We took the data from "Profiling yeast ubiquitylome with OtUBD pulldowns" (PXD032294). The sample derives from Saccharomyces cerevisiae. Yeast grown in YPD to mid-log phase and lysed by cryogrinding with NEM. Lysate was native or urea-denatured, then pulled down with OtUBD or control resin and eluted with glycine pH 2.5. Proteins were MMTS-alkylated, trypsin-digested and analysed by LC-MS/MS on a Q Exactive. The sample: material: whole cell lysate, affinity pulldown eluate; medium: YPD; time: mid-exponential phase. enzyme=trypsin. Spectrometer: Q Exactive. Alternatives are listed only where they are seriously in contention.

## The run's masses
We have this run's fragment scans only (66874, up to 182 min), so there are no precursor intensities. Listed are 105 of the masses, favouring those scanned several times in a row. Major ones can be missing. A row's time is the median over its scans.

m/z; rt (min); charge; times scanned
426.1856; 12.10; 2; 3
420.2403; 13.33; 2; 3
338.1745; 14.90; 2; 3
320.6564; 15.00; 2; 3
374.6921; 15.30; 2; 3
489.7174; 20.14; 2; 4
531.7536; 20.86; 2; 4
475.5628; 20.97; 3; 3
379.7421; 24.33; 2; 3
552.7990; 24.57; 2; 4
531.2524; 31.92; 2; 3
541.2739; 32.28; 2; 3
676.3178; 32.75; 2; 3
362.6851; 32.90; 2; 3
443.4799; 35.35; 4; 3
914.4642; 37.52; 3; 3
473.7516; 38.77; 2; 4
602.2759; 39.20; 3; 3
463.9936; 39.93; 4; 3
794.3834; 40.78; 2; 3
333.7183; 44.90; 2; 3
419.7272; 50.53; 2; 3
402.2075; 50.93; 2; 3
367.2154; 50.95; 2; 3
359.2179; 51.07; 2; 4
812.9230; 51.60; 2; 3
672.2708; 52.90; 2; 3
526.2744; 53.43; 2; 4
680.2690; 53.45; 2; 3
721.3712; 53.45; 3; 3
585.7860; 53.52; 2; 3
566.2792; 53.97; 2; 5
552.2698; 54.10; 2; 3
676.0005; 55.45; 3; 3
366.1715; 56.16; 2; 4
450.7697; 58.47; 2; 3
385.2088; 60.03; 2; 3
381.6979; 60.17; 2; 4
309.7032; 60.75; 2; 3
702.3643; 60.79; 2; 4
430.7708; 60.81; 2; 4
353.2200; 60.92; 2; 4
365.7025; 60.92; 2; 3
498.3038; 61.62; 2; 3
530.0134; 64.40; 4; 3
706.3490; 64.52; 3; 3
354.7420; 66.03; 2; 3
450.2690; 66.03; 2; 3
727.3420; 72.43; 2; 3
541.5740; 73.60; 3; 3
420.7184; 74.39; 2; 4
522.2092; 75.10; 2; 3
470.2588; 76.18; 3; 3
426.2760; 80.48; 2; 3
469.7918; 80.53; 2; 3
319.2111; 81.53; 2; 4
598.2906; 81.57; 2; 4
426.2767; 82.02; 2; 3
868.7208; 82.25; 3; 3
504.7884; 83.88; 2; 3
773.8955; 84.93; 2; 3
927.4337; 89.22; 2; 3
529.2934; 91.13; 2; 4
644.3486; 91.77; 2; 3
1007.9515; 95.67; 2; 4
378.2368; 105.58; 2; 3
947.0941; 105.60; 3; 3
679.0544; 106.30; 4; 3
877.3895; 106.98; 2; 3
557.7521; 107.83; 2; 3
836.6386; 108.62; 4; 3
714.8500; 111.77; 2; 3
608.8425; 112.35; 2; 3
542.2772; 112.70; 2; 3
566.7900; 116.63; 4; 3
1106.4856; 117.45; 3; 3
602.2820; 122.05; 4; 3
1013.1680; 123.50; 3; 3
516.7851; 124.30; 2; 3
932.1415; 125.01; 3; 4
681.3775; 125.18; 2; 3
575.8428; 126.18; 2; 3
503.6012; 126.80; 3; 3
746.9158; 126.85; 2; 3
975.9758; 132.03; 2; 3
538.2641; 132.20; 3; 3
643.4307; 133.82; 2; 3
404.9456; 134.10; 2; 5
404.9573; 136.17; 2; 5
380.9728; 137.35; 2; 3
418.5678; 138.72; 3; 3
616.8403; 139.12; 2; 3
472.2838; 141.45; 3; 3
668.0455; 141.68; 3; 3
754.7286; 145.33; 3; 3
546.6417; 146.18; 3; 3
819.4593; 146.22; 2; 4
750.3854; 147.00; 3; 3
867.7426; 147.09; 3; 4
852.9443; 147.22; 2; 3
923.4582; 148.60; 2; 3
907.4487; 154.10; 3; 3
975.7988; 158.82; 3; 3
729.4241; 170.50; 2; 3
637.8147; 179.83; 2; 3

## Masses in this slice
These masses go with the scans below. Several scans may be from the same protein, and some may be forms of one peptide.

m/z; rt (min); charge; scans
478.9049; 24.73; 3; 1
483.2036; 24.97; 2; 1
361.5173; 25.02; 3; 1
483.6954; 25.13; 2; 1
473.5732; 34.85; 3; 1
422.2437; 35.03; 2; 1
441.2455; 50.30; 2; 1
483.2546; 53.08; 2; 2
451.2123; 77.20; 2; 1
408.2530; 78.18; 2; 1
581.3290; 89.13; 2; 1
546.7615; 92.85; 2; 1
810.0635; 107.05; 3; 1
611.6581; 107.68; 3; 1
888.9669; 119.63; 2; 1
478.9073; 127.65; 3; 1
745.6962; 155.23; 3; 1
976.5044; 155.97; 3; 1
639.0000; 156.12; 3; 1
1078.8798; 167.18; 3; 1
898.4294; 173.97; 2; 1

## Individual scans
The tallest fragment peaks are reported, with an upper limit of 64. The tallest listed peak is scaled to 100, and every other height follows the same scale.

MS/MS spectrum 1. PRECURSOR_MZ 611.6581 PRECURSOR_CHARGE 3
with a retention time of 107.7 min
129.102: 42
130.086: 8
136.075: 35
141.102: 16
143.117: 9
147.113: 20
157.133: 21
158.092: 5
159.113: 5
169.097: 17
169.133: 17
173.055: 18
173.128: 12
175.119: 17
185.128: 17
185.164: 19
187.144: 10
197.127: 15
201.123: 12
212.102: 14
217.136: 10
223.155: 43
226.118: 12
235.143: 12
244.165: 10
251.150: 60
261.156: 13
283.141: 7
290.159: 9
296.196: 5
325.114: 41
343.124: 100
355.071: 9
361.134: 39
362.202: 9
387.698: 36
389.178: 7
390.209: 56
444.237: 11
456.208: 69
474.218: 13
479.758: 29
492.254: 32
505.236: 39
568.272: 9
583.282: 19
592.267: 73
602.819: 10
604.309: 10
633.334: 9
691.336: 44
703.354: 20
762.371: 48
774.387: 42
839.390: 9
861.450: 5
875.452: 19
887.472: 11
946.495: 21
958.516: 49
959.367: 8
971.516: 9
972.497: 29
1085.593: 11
Peptide call: HSGPLPNALALAVSN(+0.98)GASR
Confidence in the match: 99%
Labelled peaks: y1-NH3 = 158.09 | y1 = 175.12 | internal PNA = 283.14 | b8(2+) = 387.70 | y4 = 390.21 | b9(2+) = 444.24 | b10(2+) = 479.76 | b5 = 492.25 | y5 = 505.24 | y6 = 592.27 | y7 = 691.34 | b7 = 703.35 | y8 = 762.37 | b8 = 774.39 | y9 = 875.45 | b9 = 887.47 | y10 = 946.50 | b10 = 958.52

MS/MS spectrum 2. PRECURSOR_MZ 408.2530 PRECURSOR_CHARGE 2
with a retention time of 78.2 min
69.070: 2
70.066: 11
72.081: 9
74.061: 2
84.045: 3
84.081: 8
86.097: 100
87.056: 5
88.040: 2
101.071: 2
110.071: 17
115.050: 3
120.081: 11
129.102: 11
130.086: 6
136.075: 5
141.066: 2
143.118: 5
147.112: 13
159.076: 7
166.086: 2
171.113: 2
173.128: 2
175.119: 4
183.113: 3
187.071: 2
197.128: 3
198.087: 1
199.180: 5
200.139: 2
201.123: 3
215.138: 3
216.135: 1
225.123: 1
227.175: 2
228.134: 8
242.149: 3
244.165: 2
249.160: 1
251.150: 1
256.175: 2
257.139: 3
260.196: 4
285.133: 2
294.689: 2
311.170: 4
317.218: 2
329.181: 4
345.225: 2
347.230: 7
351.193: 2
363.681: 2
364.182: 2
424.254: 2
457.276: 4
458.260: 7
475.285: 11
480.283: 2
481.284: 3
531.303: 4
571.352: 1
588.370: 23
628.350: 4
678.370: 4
Peptide call: GGLLQSIK
Confidence in the match: 60%
Other candidates: GGILQSIK (35%)
The I/L forms fit the peaks equally well.
Labelled peaks (first sequence): immonium Q-NH3 = 84.05 | immonium K-NH3 = 84.08 | immonium L/I = 86.10 | a2 = 87.06 | immonium Q = 101.07 | b2 = 115.05 | y1-H2O = 129.10 | y1-NH3 = 130.09 | internal GL-CO = 143.12 | y1 = 147.11 | internal GL = 171.11 | internal SI-CO = 173.13 | internal SI-H2O = 183.11 | internal LL-CO = 199.18 | a3 = 200.14 | internal SI = 201.12 | internal LL = 227.18 | b3 = 228.13 | internal LQ = 242.15 | y2 = 260.20 | y5(2+) = 294.69 | internal LQS-H2O = 311.17 | internal LQS = 329.18 | y3 = 347.23 | y4-H2O = 457.28 | y4-NH3 = 458.26 | y4 = 475.29 | y5 = 588.37

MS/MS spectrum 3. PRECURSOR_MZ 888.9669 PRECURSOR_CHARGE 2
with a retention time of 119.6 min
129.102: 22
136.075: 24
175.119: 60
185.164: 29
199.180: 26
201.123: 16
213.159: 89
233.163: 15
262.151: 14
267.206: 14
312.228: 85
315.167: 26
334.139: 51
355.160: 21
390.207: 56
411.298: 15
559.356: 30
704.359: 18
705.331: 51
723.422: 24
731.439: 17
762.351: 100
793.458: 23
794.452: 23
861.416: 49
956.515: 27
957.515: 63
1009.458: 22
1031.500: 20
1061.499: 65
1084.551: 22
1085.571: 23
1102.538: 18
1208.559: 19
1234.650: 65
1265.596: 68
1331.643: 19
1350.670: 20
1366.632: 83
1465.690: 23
Peptide call: VIVVTGFAEVGPW(+31.99)GSAR
Confidence in the match: 85%
Labelled peaks: y1 = 175.12 | a2 = 185.16 | internal VT = 201.12 | b2 = 213.16 | b3 = 312.23 | y4 = 390.21 | b4 = 411.30 | y6 = 705.33 | y7 = 762.35 | y8 = 861.42 | y10 = 1061.50 | y11 = 1208.56 | y12 = 1265.60 | y13 = 1366.63 | y14 = 1465.69

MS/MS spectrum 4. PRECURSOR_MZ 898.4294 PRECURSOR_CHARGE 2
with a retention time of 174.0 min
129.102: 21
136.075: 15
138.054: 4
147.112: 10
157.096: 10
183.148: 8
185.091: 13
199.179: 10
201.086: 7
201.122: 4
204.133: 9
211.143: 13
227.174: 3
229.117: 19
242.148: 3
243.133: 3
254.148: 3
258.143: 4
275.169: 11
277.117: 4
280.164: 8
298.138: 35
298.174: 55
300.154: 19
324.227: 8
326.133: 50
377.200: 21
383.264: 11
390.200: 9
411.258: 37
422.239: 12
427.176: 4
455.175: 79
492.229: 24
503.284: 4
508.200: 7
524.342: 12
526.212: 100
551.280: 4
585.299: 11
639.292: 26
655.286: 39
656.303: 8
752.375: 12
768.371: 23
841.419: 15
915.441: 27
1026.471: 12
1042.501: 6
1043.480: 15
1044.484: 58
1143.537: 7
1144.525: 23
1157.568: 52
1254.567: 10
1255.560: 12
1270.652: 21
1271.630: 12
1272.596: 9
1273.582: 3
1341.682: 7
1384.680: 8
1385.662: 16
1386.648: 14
Peptide call: (-17.03)-QDVEALIEFIYDTEK
Confidence in the match: 90%
Labelled peaks: y1-H2O = 129.10 | immonium Y = 136.08 | y1 = 147.11 | internal LI-CO = 199.18 | internal EA = 201.09 | internal VE-CO = 201.12 | internal LI = 227.17 | internal VE = 229.12 | internal IE = 243.13 | y2-H2O = 258.14 | internal EF = 277.12 | a3 = 298.14 | internal VEA = 300.15 | b3 = 326.13 | y3 = 377.20 | internal IEF = 390.20 | a4 = 427.18 | b4 = 455.18 | y4 = 492.23 | internal LIEF = 503.28 | b5-H2O = 508.20 | b5 = 526.21 | b6 = 639.29 | y5 = 655.29 | b7 = 752.38 | y6 = 768.37 | y7 = 915.44 | y8-H2O = 1026.47 | y8 = 1044.48 | y9 = 1157.57 | y10 = 1270.65 | y11 = 1341.68

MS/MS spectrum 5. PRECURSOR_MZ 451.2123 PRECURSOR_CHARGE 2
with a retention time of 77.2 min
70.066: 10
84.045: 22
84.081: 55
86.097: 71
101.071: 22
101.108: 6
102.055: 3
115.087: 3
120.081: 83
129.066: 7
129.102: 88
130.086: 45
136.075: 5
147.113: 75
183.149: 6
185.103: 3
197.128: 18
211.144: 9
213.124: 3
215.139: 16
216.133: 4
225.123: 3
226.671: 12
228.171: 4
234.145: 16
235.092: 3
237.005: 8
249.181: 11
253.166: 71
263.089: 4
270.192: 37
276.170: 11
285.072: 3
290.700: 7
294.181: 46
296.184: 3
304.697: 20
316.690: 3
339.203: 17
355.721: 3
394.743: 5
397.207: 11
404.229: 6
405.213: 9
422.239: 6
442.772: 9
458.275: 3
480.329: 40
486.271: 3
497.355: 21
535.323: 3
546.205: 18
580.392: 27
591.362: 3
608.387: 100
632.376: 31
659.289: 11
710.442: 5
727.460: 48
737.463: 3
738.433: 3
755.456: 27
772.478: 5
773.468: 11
Peptide call: EILC(+45.99)YSK
Confidence in the match: 99%
Labelled peaks: immonium E-H2O = 84.05 | immonium K-NH3 = 84.08 | immonium L/I = 86.10 | immonium K = 101.11 | a1 = 102.06 | y1-H2O = 129.10 | y1-NH3 = 130.09 | immonium Y = 136.08 | y1 = 147.11 | a2 = 215.14 | y2-H2O = 216.13 | b2-H2O = 225.12 | y2 = 234.15 | y3 = 397.21 | y4 = 546.21 | y5 = 659.29

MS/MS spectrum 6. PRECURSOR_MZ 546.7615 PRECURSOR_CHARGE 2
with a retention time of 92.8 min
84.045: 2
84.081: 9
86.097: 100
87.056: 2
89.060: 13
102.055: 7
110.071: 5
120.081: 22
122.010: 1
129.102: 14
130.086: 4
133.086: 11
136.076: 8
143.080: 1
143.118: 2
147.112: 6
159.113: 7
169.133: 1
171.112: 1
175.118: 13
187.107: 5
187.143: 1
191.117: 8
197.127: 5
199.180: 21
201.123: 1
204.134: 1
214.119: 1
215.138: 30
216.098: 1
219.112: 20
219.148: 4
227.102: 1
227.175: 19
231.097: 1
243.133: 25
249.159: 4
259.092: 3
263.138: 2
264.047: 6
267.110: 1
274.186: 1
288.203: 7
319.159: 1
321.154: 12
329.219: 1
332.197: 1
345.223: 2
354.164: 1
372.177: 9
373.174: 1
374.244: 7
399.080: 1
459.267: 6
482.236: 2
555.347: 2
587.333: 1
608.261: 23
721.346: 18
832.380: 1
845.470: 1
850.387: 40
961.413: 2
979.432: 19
Peptide call: IEEIC(+45.99)NAVR
Confidence in the match: 99%
Labelled peaks: immonium E-H2O = 84.05 | immonium L/I = 86.10 | immonium N = 87.06 | immonium E = 102.06 | internal AV-CO = 143.12 | internal AV = 171.11 | y1 = 175.12 | a2 = 215.14 | internal EE-CO = 231.10 | b2 = 243.13 | internal EE = 259.09 | internal C(+45.99)N = 264.05 | y2 = 274.19 | y3 = 345.22 | b3-H2O = 354.16 | b3 = 372.18 | y4 = 459.27 | y5 = 608.26 | y6 = 721.35 | y7-H2O = 832.38 | y7 = 850.39 | y8-H2O = 961.41 | y8 = 979.43

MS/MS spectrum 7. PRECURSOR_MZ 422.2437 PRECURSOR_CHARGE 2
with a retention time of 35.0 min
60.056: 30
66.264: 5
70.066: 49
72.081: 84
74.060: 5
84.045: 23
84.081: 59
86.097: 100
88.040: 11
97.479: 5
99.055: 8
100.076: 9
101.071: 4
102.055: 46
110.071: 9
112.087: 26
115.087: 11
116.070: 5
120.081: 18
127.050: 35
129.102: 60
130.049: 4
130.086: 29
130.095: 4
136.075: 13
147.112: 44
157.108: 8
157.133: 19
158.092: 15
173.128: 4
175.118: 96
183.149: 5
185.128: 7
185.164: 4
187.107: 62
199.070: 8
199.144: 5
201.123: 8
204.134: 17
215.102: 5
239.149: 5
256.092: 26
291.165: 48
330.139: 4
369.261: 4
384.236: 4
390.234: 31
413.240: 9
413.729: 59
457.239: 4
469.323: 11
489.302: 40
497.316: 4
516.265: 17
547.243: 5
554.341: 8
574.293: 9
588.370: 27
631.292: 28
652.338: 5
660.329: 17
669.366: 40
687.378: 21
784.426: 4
Peptide call: RLNIGDR
Confidence in the match: 99%
Labelled peaks: immonium L/I = 86.10 | immonium D = 88.04 | immonium R-NH3 = 112.09 | y1-H2O = 157.11 | y1-NH3 = 158.09 | y1 = 175.12 | y3-NH3 = 330.14 | b3 = 384.24 | p-H2O(2+) = 413.24 | p-NH3(2+) = 413.73 | a4 = 469.32 | b4 = 497.32 | b5 = 554.34 | y5 = 574.29 | b6-NH3 = 652.34 | b6 = 669.37 | y6 = 687.38

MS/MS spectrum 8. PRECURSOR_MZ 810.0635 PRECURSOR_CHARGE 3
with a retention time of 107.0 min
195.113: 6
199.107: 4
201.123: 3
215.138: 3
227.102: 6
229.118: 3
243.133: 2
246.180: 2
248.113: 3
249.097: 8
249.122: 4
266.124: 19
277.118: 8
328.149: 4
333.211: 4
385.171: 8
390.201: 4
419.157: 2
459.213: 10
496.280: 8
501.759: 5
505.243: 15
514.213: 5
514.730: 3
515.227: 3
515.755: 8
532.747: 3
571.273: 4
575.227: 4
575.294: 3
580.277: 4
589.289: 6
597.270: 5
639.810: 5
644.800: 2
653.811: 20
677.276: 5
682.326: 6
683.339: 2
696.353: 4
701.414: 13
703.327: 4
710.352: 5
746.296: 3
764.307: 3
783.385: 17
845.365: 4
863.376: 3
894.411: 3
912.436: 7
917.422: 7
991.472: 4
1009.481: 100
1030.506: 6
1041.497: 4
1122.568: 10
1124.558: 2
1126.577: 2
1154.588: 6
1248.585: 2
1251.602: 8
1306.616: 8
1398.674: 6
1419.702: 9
Peptide call: HQHGDKVDIFEIPETGEYSVK
Confidence in the match: 99%
Labelled peaks: internal PE-CO = 199.11 | internal DI-CO = 201.12 | internal EI-CO = 215.14 | internal PE = 227.10 | internal DI = 229.12 | internal EI = 243.13 | y2 = 246.18 | b2-H2O = 248.11 | b2-NH3 = 249.10 | internal FE-CO = 249.12 | b2 = 266.12 | internal FE = 277.12 | internal PET = 328.15 | y3 = 333.21 | b3-H2O = 385.17 | internal IFE = 390.20 | b8(2+) = 459.21 | y4 = 496.28 | y9(2+) = 505.24 | internal PETGE = 514.21 | b9(2+) = 515.76 | b5 = 575.23 | b10-H2O(2+) = 580.28 | b10(2+) = 589.29 | b11-H2O(2+) = 644.80 | b11(2+) = 653.81 | internal PETGEY = 677.28 | b6 = 703.33 | b12(2+) = 710.35 | y7 = 783.39 | y8-H2O = 894.41 | y8 = 912.44 | b8 = 917.42 | y9-H2O = 991.47 | y9 = 1009.48 | b9 = 1030.51 | y10 = 1122.57 | y11 = 1251.60 | b11 = 1306.62 | y12 = 1398.67 | b12 = 1419.70

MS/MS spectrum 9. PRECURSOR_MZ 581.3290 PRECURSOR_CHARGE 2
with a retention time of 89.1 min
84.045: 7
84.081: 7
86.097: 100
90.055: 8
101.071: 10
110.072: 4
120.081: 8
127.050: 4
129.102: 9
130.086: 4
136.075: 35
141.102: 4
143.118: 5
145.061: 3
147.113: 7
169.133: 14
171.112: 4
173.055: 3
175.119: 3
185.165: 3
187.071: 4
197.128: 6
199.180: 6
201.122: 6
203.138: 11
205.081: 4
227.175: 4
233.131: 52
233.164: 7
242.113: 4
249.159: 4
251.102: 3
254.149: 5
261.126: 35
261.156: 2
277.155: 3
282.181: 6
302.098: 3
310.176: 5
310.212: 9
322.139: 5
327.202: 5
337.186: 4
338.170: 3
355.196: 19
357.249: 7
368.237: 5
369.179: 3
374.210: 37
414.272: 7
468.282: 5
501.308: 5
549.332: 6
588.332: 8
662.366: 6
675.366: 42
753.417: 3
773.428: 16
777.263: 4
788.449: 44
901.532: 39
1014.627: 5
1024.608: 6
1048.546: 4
Peptide call: M(+15.99)LLISSSGPIK
Confidence in the match: 99%
Labelled peaks: immonium K-NH3 = 84.08 | immonium L/I = 86.10 | internal SG-H2O = 127.05 | y1-H2O = 129.10 | y1-NH3 = 130.09 | internal SG = 145.06 | y1 = 147.11 | b2-CH4SO = 197.13 | internal LL-CO = 199.18 | internal IS = 201.12 | internal LL = 227.18 | a2 = 233.13 | internal SGP = 242.11 | b2 = 261.13 | b3-CH4SO = 310.21 | internal SGPI = 355.20 | y3 = 357.25 | b3 = 374.21 | y4 = 414.27 | p-CH4SO(2+) = 549.33 | y6 = 588.33 | y7 = 675.37 | y8 = 788.45 | y9 = 901.53 | y10 = 1014.63

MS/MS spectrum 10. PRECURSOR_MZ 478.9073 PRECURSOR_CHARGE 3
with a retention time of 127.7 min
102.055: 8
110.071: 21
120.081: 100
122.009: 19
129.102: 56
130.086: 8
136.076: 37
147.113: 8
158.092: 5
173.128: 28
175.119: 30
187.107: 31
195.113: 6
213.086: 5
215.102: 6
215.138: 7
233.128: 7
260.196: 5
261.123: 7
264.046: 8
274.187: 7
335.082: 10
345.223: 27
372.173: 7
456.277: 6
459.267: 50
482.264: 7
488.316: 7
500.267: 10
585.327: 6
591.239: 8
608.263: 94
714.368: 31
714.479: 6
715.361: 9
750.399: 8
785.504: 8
Relative to scan 6, the neutral mass is about 342.19 Da heavier. Recurring here: that scan's y1, y2, y3, y4 and y5. Shifted by that mass: scan 6's b2 to 585.33 (b5 here), b3 to 714.37 (b6 here).
Peptide call: DVKIEEIC(+45.99)NAVR
Confidence in the match: 99%
Labelled peaks: immonium E = 102.06 | y1-NH3 = 158.09 | y1 = 175.12 | a2 = 187.11 | b2 = 215.10 | internal C(+45.99)N = 264.05 | y2 = 274.19 | internal C(+45.99)NA = 335.08 | y3 = 345.22 | internal IEE = 372.17 | b4 = 456.28 | y4 = 459.27 | internal KIEE = 500.27 | b5 = 585.33 | y5-NH3 = 591.24 | y5 = 608.26 | b6 = 714.37

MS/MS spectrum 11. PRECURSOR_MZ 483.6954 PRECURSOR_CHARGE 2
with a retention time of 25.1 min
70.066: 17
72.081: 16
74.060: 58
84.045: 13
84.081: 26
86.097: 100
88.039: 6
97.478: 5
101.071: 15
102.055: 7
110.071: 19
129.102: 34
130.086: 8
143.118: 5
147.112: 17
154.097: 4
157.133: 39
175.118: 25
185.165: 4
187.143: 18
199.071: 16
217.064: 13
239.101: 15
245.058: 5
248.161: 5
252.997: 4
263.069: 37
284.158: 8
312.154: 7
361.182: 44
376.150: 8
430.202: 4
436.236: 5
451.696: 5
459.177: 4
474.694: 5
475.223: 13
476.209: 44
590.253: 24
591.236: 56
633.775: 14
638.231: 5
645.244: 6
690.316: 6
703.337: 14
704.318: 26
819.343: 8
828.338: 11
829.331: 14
Peptide call: M(+15.99)DLDN(+0.98)GER
Confidence in the match: 99%
Labelled peaks: immonium E-H2O = 84.05 | immonium L/I = 86.10 | immonium D = 88.04 | immonium E = 102.06 | y1 = 175.12 | b2-CH4SO = 199.07 | b2-H2O = 245.06 | b2 = 263.07 | b3-CH4SO = 312.15 | y3 = 361.18 | b3 = 376.15 | p-CH4SO(2+) = 451.70 | y4-NH3 = 459.18 | p-H2O(2+) = 474.69 | y4 = 476.21 | y5 = 591.24 | y6 = 704.32 | y7 = 819.34

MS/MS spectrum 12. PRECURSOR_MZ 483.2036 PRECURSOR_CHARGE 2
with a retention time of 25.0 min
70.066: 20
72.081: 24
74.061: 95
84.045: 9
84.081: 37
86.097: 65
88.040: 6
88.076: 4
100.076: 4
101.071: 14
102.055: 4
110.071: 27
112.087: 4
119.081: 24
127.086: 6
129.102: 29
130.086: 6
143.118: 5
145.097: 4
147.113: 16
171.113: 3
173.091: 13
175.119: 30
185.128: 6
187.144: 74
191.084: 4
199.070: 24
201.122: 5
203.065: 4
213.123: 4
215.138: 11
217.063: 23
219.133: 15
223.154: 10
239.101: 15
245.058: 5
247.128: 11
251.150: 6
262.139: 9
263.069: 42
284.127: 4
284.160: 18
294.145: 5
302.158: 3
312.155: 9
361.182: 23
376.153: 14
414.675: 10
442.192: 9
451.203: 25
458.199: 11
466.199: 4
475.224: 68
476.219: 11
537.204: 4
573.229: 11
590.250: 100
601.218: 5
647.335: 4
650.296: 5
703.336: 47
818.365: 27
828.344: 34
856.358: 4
Relative to scan 11, the neutral mass is about 0.98 Da lighter. The peaks in common include that scan's b2, b3, y1 and y3. Shifted by that mass: scan 11's y4 to 475.22, y5 to 590.25, y6 to 703.34, y7 to 818.37.
Peptide call: M(+15.99)DLDNGER
Confidence in the match: 99%
Labelled peaks: immonium E-H2O = 84.05 | immonium L/I = 86.10 | immonium D = 88.04 | immonium E = 102.06 | immonium R-NH3 = 112.09 | y1 = 175.12 | b2-CH4SO = 199.07 | b2-H2O = 245.06 | b2 = 263.07 | b3-CH4SO = 312.16 | y3 = 361.18 | b3 = 376.15 | p-CH4SO(2+) = 451.20 | y4-NH3 = 458.20 | y4 = 475.22 | y5-NH3 = 573.23 | y5 = 590.25 | y6 = 703.34 | y7 = 818.37

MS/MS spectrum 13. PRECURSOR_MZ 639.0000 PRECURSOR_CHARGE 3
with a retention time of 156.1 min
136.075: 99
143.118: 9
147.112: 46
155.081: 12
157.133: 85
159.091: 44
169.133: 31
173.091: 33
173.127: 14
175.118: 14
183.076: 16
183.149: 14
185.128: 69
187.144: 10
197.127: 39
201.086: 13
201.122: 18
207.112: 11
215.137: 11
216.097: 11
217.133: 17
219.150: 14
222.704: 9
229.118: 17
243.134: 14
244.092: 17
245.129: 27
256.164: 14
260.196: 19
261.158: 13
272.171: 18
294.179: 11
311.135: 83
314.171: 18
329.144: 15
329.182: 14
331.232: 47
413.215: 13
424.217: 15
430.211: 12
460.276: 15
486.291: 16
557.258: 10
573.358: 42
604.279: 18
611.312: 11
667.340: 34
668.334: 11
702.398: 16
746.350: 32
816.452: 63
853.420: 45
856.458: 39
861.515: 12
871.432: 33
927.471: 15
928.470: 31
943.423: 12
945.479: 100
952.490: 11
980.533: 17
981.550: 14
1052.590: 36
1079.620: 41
Peptide call: EAQIKDWVENELEALK
Confidence in the match: 99%
Labelled peaks: y1 = 147.11 | internal AL-CO = 157.13 | immonium W = 159.09 | a2 = 173.09 | b2-H2O = 183.08 | internal AL = 185.13 | b2 = 201.09 | internal VE-CO = 201.12 | internal EL-CO = 215.14 | internal EN-CO = 216.10 | internal VE = 229.12 | internal EL = 243.13 | internal EN = 244.09 | y2 = 260.20 | b3-H2O = 311.14 | internal LEA = 314.17 | b3 = 329.14 | y3 = 331.23 | b4-H2O = 424.22 | y4 = 460.28 | y5 = 573.36 | b6-H2O = 667.34 | y6 = 702.40 | y7 = 816.45 | b7-H2O = 853.42 | b7 = 871.43 | y8-H2O = 927.47 | y8-NH3 = 928.47 | y8 = 945.48 | b8-H2O = 952.49

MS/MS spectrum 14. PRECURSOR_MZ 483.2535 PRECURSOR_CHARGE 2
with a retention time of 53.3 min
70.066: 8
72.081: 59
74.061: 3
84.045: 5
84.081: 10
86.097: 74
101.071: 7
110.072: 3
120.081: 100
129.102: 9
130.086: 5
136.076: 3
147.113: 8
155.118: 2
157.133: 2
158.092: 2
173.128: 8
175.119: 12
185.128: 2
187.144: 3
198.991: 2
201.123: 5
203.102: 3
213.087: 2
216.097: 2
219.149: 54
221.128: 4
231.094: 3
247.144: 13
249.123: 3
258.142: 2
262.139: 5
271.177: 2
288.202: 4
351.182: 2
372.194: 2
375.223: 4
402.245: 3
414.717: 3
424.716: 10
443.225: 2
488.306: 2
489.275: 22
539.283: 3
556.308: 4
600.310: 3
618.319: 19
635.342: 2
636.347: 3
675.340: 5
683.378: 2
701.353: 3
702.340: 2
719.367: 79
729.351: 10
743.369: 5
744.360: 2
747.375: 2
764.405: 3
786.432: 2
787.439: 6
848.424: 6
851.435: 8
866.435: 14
Peptide call: VFTESNLR
Confidence in the match: 90%
Labelled peaks: immonium V = 72.08 | immonium T = 74.06 | immonium E-H2O = 84.05 | immonium L/I = 86.10 | immonium F = 120.08 | y1-NH3 = 158.09 | y1 = 175.12 | a2 = 219.15 | internal FT-CO = 221.13 | b2 = 247.14 | internal FT = 249.12 | y2-NH3 = 271.18 | y2 = 288.20 | y6-H2O(2+) = 351.18 | y3 = 402.25 | y7-H2O(2+) = 424.72 | y4 = 489.28 | y5-H2O = 600.31 | y5 = 618.32 | y6-H2O = 701.35 | y6-NH3 = 702.34 | y6 = 719.37 | y7-H2O = 848.42 | y7 = 866.44

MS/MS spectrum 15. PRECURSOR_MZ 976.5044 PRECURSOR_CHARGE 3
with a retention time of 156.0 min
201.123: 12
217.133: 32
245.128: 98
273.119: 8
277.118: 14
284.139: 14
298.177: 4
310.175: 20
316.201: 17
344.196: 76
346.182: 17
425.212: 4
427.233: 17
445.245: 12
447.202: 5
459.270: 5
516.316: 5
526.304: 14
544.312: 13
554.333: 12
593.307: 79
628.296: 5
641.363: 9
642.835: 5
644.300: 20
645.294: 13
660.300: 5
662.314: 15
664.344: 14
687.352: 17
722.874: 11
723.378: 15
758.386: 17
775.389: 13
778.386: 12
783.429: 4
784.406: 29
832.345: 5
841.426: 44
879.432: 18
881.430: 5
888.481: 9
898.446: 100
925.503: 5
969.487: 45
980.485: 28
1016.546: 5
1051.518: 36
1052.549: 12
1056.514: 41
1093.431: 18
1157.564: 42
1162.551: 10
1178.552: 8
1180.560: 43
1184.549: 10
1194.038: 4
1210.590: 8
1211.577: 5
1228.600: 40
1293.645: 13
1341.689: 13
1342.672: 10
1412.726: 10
Peptide call: EFISNALLQQSAAAAAIATSAGGPNNLGNR
Confidence in the match: 99%
Labelled peaks: internal IS = 201.12 | internal SNA = 273.12 | b2 = 277.12 | y3 = 346.18 | y4 = 459.27 | b6-H2O = 644.30 | b6-NH3 = 645.29 | b6 = 662.31 | y6 = 687.35 | b7 = 775.39 | y7 = 784.41 | y8 = 841.43 | y9-NH3 = 881.43 | b8 = 888.48 | y9 = 898.45 | y10 = 969.49 | b9 = 1016.55 | y11 = 1056.51 | y12 = 1157.56 | y13-H2O = 1210.59 | y13-NH3 = 1211.58 | y13 = 1228.60 | y14 = 1341.69 | y15 = 1412.73

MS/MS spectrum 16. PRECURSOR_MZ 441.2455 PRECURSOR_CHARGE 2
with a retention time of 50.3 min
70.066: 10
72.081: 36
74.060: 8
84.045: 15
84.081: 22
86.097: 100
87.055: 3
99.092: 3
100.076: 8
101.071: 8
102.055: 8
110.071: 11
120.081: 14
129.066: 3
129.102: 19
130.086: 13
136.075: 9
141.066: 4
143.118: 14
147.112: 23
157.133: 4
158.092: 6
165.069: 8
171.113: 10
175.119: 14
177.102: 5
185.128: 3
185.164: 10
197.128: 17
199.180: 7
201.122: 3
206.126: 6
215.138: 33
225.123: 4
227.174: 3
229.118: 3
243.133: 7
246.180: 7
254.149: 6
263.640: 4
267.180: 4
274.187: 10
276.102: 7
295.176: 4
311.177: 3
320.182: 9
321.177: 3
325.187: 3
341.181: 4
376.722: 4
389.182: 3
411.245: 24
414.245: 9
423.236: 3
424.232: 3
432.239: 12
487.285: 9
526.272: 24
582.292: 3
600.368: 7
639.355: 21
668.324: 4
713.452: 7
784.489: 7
Peptide call: ELLDHVR
Confidence in the match: 99%
Labelled peaks: immonium V = 72.08 | immonium E-H2O = 84.05 | immonium L/I = 86.10 | a1 = 102.06 | immonium H = 110.07 | y1-NH3 = 158.09 | y1 = 175.12 | internal LL-CO = 199.18 | internal LD-CO = 201.12 | a2 = 215.14 | b2-H2O = 225.12 | internal LL = 227.17 | internal LD = 229.12 | b2 = 243.13 | y4(2+) = 263.64 | y2 = 274.19 | y5-H2O(2+) = 311.18 | y5(2+) = 320.18 | y6(2+) = 376.72 | y3 = 411.25 | p-H2O(2+) = 432.24 | y4 = 526.27 | y5 = 639.36

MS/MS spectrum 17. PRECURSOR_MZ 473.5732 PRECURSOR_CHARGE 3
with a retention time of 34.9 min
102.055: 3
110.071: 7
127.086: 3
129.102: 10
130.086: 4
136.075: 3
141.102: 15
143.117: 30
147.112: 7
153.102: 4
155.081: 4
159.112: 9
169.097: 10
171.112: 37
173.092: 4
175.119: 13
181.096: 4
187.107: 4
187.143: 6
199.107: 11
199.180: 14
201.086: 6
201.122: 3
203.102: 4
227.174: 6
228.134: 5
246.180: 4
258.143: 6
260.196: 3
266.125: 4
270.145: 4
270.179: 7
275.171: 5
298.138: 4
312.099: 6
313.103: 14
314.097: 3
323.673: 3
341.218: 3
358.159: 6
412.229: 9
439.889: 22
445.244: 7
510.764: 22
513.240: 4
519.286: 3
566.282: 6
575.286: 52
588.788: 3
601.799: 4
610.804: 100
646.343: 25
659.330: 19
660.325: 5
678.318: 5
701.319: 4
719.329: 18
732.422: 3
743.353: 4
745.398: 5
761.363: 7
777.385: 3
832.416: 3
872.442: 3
Peptide call: TPAEMSRPATTTR
Confidence in the match: 99%
Labelled peaks: immonium E = 102.06 | internal PA-CO = 141.10 | internal AT-H2O = 155.08 | internal PA = 169.10 | a2 = 171.11 | internal AT = 173.09 | y1 = 175.12 | b2-H2O = 181.10 | b2 = 199.11 | internal AE = 201.09 | internal TT = 203.10 | b3 = 270.15 | internal PAE = 298.14 | internal SRPA = 412.23 | y12(3+) = 439.89 | y8(2+) = 445.24 | y9(2+) = 510.76 | b10-NH3(2+) = 513.24 | y10-H2O(2+) = 566.28 | y10(2+) = 575.29 | y11-H2O(2+) = 601.80 | y11(2+) = 610.80 | y12(2+) = 659.33

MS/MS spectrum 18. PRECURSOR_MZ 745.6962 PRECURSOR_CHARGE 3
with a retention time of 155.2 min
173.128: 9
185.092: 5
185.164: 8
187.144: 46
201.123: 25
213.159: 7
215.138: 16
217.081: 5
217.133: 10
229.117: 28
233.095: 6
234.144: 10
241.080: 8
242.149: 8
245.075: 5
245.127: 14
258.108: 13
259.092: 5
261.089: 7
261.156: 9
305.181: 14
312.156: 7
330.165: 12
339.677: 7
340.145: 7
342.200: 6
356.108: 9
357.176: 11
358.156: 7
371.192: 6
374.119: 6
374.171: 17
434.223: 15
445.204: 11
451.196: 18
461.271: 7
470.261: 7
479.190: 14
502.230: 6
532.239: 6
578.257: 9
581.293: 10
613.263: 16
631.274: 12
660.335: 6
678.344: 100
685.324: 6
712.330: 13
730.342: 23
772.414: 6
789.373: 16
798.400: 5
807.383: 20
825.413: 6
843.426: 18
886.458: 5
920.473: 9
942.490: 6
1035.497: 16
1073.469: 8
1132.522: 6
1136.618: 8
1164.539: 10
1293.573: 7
Peptide call: EMIQEVIVEEDLEPFEASK
Confidence in the match: 99%
Labelled peaks: internal VI-CO = 185.16 | internal EV-CO = 201.12 | internal VI = 213.16 | internal ED-CO = 217.08 | internal PF-CO = 217.13 | internal EV = 229.12 | a2 = 233.10 | y2 = 234.14 | internal EE-H2O = 241.08 | internal IQ = 242.15 | internal ED = 245.08 | internal PF = 245.13 | internal QE = 258.11 | internal EE = 259.09 | b2 = 261.09 | y3 = 305.18 | y6(2+) = 339.68 | internal EVI = 342.20 | internal EED-H2O = 356.11 | internal QEV = 357.18 | internal IQE = 371.19 | internal EED = 374.12 | b3 = 374.17 | y4 = 434.22 | internal PFEA = 445.20 | internal IQEV = 470.26 | b4 = 502.23 | internal PFEAS = 532.24 | y5 = 581.29 | b5-H2O = 613.26 | b5 = 631.27 | y6-H2O = 660.34 | y6 = 678.34 | b6-H2O = 712.33 | b6 = 730.34 | y7-H2O = 789.37 | y7 = 807.38 | b7-H2O = 825.41 | b7 = 843.43 | y8 = 920.47 | b8 = 942.49 | y9 = 1035.50 | y10 = 1164.54 | y11 = 1293.57
Probably mixed in: TLDTLLQTTLHLNPDVSINK, charge 3, m/z 746.08; its peaks: b2 = 215.14 | y2 = 261.16 | b3 = 330.17 | y4 = 461.27 | y7 = 772.41 | y8 = 886.46

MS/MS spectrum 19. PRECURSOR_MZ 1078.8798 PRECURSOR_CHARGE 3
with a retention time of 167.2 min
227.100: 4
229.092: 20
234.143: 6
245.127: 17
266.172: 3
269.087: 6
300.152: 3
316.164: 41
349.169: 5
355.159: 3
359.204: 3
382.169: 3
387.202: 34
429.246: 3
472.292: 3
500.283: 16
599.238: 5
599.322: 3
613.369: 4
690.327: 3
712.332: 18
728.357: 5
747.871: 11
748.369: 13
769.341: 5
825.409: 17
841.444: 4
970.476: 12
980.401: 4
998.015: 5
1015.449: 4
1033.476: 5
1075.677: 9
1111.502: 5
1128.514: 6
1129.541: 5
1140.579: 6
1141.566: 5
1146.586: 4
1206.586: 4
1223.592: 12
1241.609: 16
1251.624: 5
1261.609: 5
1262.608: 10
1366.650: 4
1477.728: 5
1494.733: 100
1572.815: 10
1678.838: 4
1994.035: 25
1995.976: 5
Peptide call: NGGLGW(+15.99)DLDAIIPFAAIPEQGIELEHIDSK
Confidence in the match: 35%
Labelled peaks: internal PE = 227.10 | b3 = 229.09 | y2 = 234.14 | internal PF = 245.13 | internal LDA = 300.15 | internal PFA = 316.16 | y3 = 349.17 | internal PEQ = 355.16 | b5-NH3 = 382.17 | internal PFAA = 387.20 | internal IPFA = 429.25 | internal PFAAI = 500.28 | y5 = 599.32 | y12-H2O(2+) = 690.33 | y6 = 728.36 | y13(2+) = 747.87 | y13(2+) 13C = 748.37 | y7 = 841.44 | y8 = 970.48 | b10 = 1015.45 | b11-NH3 = 1111.50 | b11 = 1128.51 | y10 = 1140.58 | b12-H2O = 1223.59 | b12 = 1241.61 | y11-NH3 = 1251.62 | y13-NH3 = 1477.73 | y13 = 1494.73 | y15 = 1678.84 | y18 = 1994.04

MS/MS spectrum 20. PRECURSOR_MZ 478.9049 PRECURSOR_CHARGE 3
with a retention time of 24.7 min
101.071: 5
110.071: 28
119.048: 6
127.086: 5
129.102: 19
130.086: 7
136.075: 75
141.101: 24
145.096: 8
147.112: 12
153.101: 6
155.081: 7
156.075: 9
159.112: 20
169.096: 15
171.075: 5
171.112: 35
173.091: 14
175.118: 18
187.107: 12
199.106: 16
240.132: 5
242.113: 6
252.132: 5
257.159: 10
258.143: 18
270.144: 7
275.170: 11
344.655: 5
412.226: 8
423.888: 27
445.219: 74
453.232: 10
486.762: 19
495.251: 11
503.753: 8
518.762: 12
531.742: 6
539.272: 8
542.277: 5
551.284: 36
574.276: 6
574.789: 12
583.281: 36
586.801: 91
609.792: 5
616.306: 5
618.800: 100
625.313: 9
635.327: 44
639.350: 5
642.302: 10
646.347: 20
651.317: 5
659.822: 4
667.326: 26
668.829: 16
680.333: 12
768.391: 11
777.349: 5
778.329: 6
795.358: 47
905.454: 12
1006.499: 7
Against scan 17, this peptide measures about 16.00 Da heavier. Shared peaks include that scan's b2, b3 and y1. Moved by the same mass, divided by the ion's charge: scan 17's y9(2+) to 518.76, y10(2+) to 583.28, y11(2+) to 618.80, y12(2+) to 667.33, y12(3+) to 445.22.
Peptide call: TPAEM(+15.99)SRPATTTR
Confidence in the match: 99%
Labelled peaks: a2 = 171.11 | y1 = 175.12 | b2 = 199.11 | b3-H2O = 252.13 | b3 = 270.14 | internal SRPA = 412.23 | y12(3+) = 445.22 | y9-CH4SO(2+) = 486.76 | y9(2+) = 518.76 | y10-CH4SO(2+) = 551.28 | y10-H2O(2+) = 574.28 | y10(2+) = 583.28 | y11-CH4SO(2+) = 586.80 | y11-H2O(2+) = 609.79 | y11(2+) = 618.80 | y12-CH4SO(2+) = 635.33 | y6 = 646.35 | y12(2+) = 667.33

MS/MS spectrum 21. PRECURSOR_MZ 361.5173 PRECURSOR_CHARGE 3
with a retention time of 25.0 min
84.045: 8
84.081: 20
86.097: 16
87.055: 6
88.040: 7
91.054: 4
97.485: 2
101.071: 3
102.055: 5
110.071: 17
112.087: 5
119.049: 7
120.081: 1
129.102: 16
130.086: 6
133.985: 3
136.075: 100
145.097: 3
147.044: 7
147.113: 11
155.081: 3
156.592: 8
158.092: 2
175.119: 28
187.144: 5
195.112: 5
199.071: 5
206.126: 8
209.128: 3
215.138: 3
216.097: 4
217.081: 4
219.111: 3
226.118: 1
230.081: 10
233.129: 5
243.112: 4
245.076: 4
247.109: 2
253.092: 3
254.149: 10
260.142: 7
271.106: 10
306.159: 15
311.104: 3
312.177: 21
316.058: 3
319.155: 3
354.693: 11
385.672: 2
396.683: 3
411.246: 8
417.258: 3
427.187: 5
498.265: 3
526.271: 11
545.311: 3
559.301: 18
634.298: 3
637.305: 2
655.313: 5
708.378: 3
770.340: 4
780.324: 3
Peptide call: NPYYQNKR
Confidence in the match: 99%
Labelled peaks: immonium Q-NH3 = 84.05 | immonium K-NH3 = 84.08 | a1 = 87.06 | immonium Q = 101.07 | immonium R-NH3 = 112.09 | immonium Y = 136.08 | y1-NH3 = 158.09 | y1 = 175.12 | y3(2+) = 209.13 | y5(2+) = 354.69 | y3 = 417.26 | y4 = 545.31 | y5 = 708.38 | b6 = 780.32
Probably mixed in: YM(+15.99)DEDVHR, charge 3, m/z 360.82; its peaks: b2 = 311.10 | y2 = 312.18 | y3 = 411.25 | y4 = 526.27 | y5 = 655.31 | y6 = 770.34

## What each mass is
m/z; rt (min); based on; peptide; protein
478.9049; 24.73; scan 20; TPAEM(+15.99)SRPATTTR; FAS2
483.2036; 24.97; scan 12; M(+15.99)DLDNGER; FAS2
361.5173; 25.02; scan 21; NPYYQNKR; MRN1
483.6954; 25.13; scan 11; M(+15.99)DLDN(+0.98)GER; FAS2
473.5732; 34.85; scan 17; TPAEMSRPATTTR; FAS2
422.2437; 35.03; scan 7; RLNIGDR; MRN1
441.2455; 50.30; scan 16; ELLDHVR; MRN1
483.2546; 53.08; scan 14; VFTESNLR; MRN1
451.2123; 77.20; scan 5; EILC(+45.99)YSK; FAS2
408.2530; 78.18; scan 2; GGLLQSIK (I or L uncertain); MRN1 (or a close relative)
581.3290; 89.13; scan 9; M(+15.99)LLISSSGPIK; FAS2
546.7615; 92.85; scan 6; IEEIC(+45.99)NAVR; MRN1
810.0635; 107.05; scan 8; HQHGDKVDIFEIPETGEYSVK; FAS2
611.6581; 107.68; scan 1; HSGPLPNALALAVSN(+0.98)GASR; MRN1
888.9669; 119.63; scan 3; VIVVTGFAEVGPW(+31.99)GSAR; FAS2
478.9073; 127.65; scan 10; DVKIEEIC(+45.99)NAVR; MRN1
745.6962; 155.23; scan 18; EMIQEVIVEEDLEPFEASK; FAS2
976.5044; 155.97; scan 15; EFISNALLQQSAAAAAIATSAGGPNNLGNR; MRN1
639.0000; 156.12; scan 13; EAQIKDWVENELEALK; FAS2
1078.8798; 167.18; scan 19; NGGLGW(+15.99)DLDAIIPFAAIPEQGIELEHIDSK (only a guess); FAS2, if the peptide is right
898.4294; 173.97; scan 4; (-17.03)-QDVEALIEFIYDTEK; FAS2

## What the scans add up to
- Scans 1, 2, 6, 7, 10, 14, 15, 16 and 21: 9 peptides of RNA-binding protein MRN1 (MRN1, Q08925). These scans cover residues 216-222, 259-265, 356-363, 402-431, 441-460, 504-522 and 541-548 of its 612 residues. 1 of the peptides could also come from a close relative.
- Scans 3, 4, 5, 8, 9, 11, 12, 13, 17, 18 and 20: 9 peptides of Fatty acid synthase subunit alpha (FAS2, P19097). These scans cover residues 77-83, 352-359, 743-757, 1018-1034, 1120-1138, 1146-1166, 1289-1299, 1361-1373 and 1456-1471 of its 1887 residues. Scan 19 may belong here too.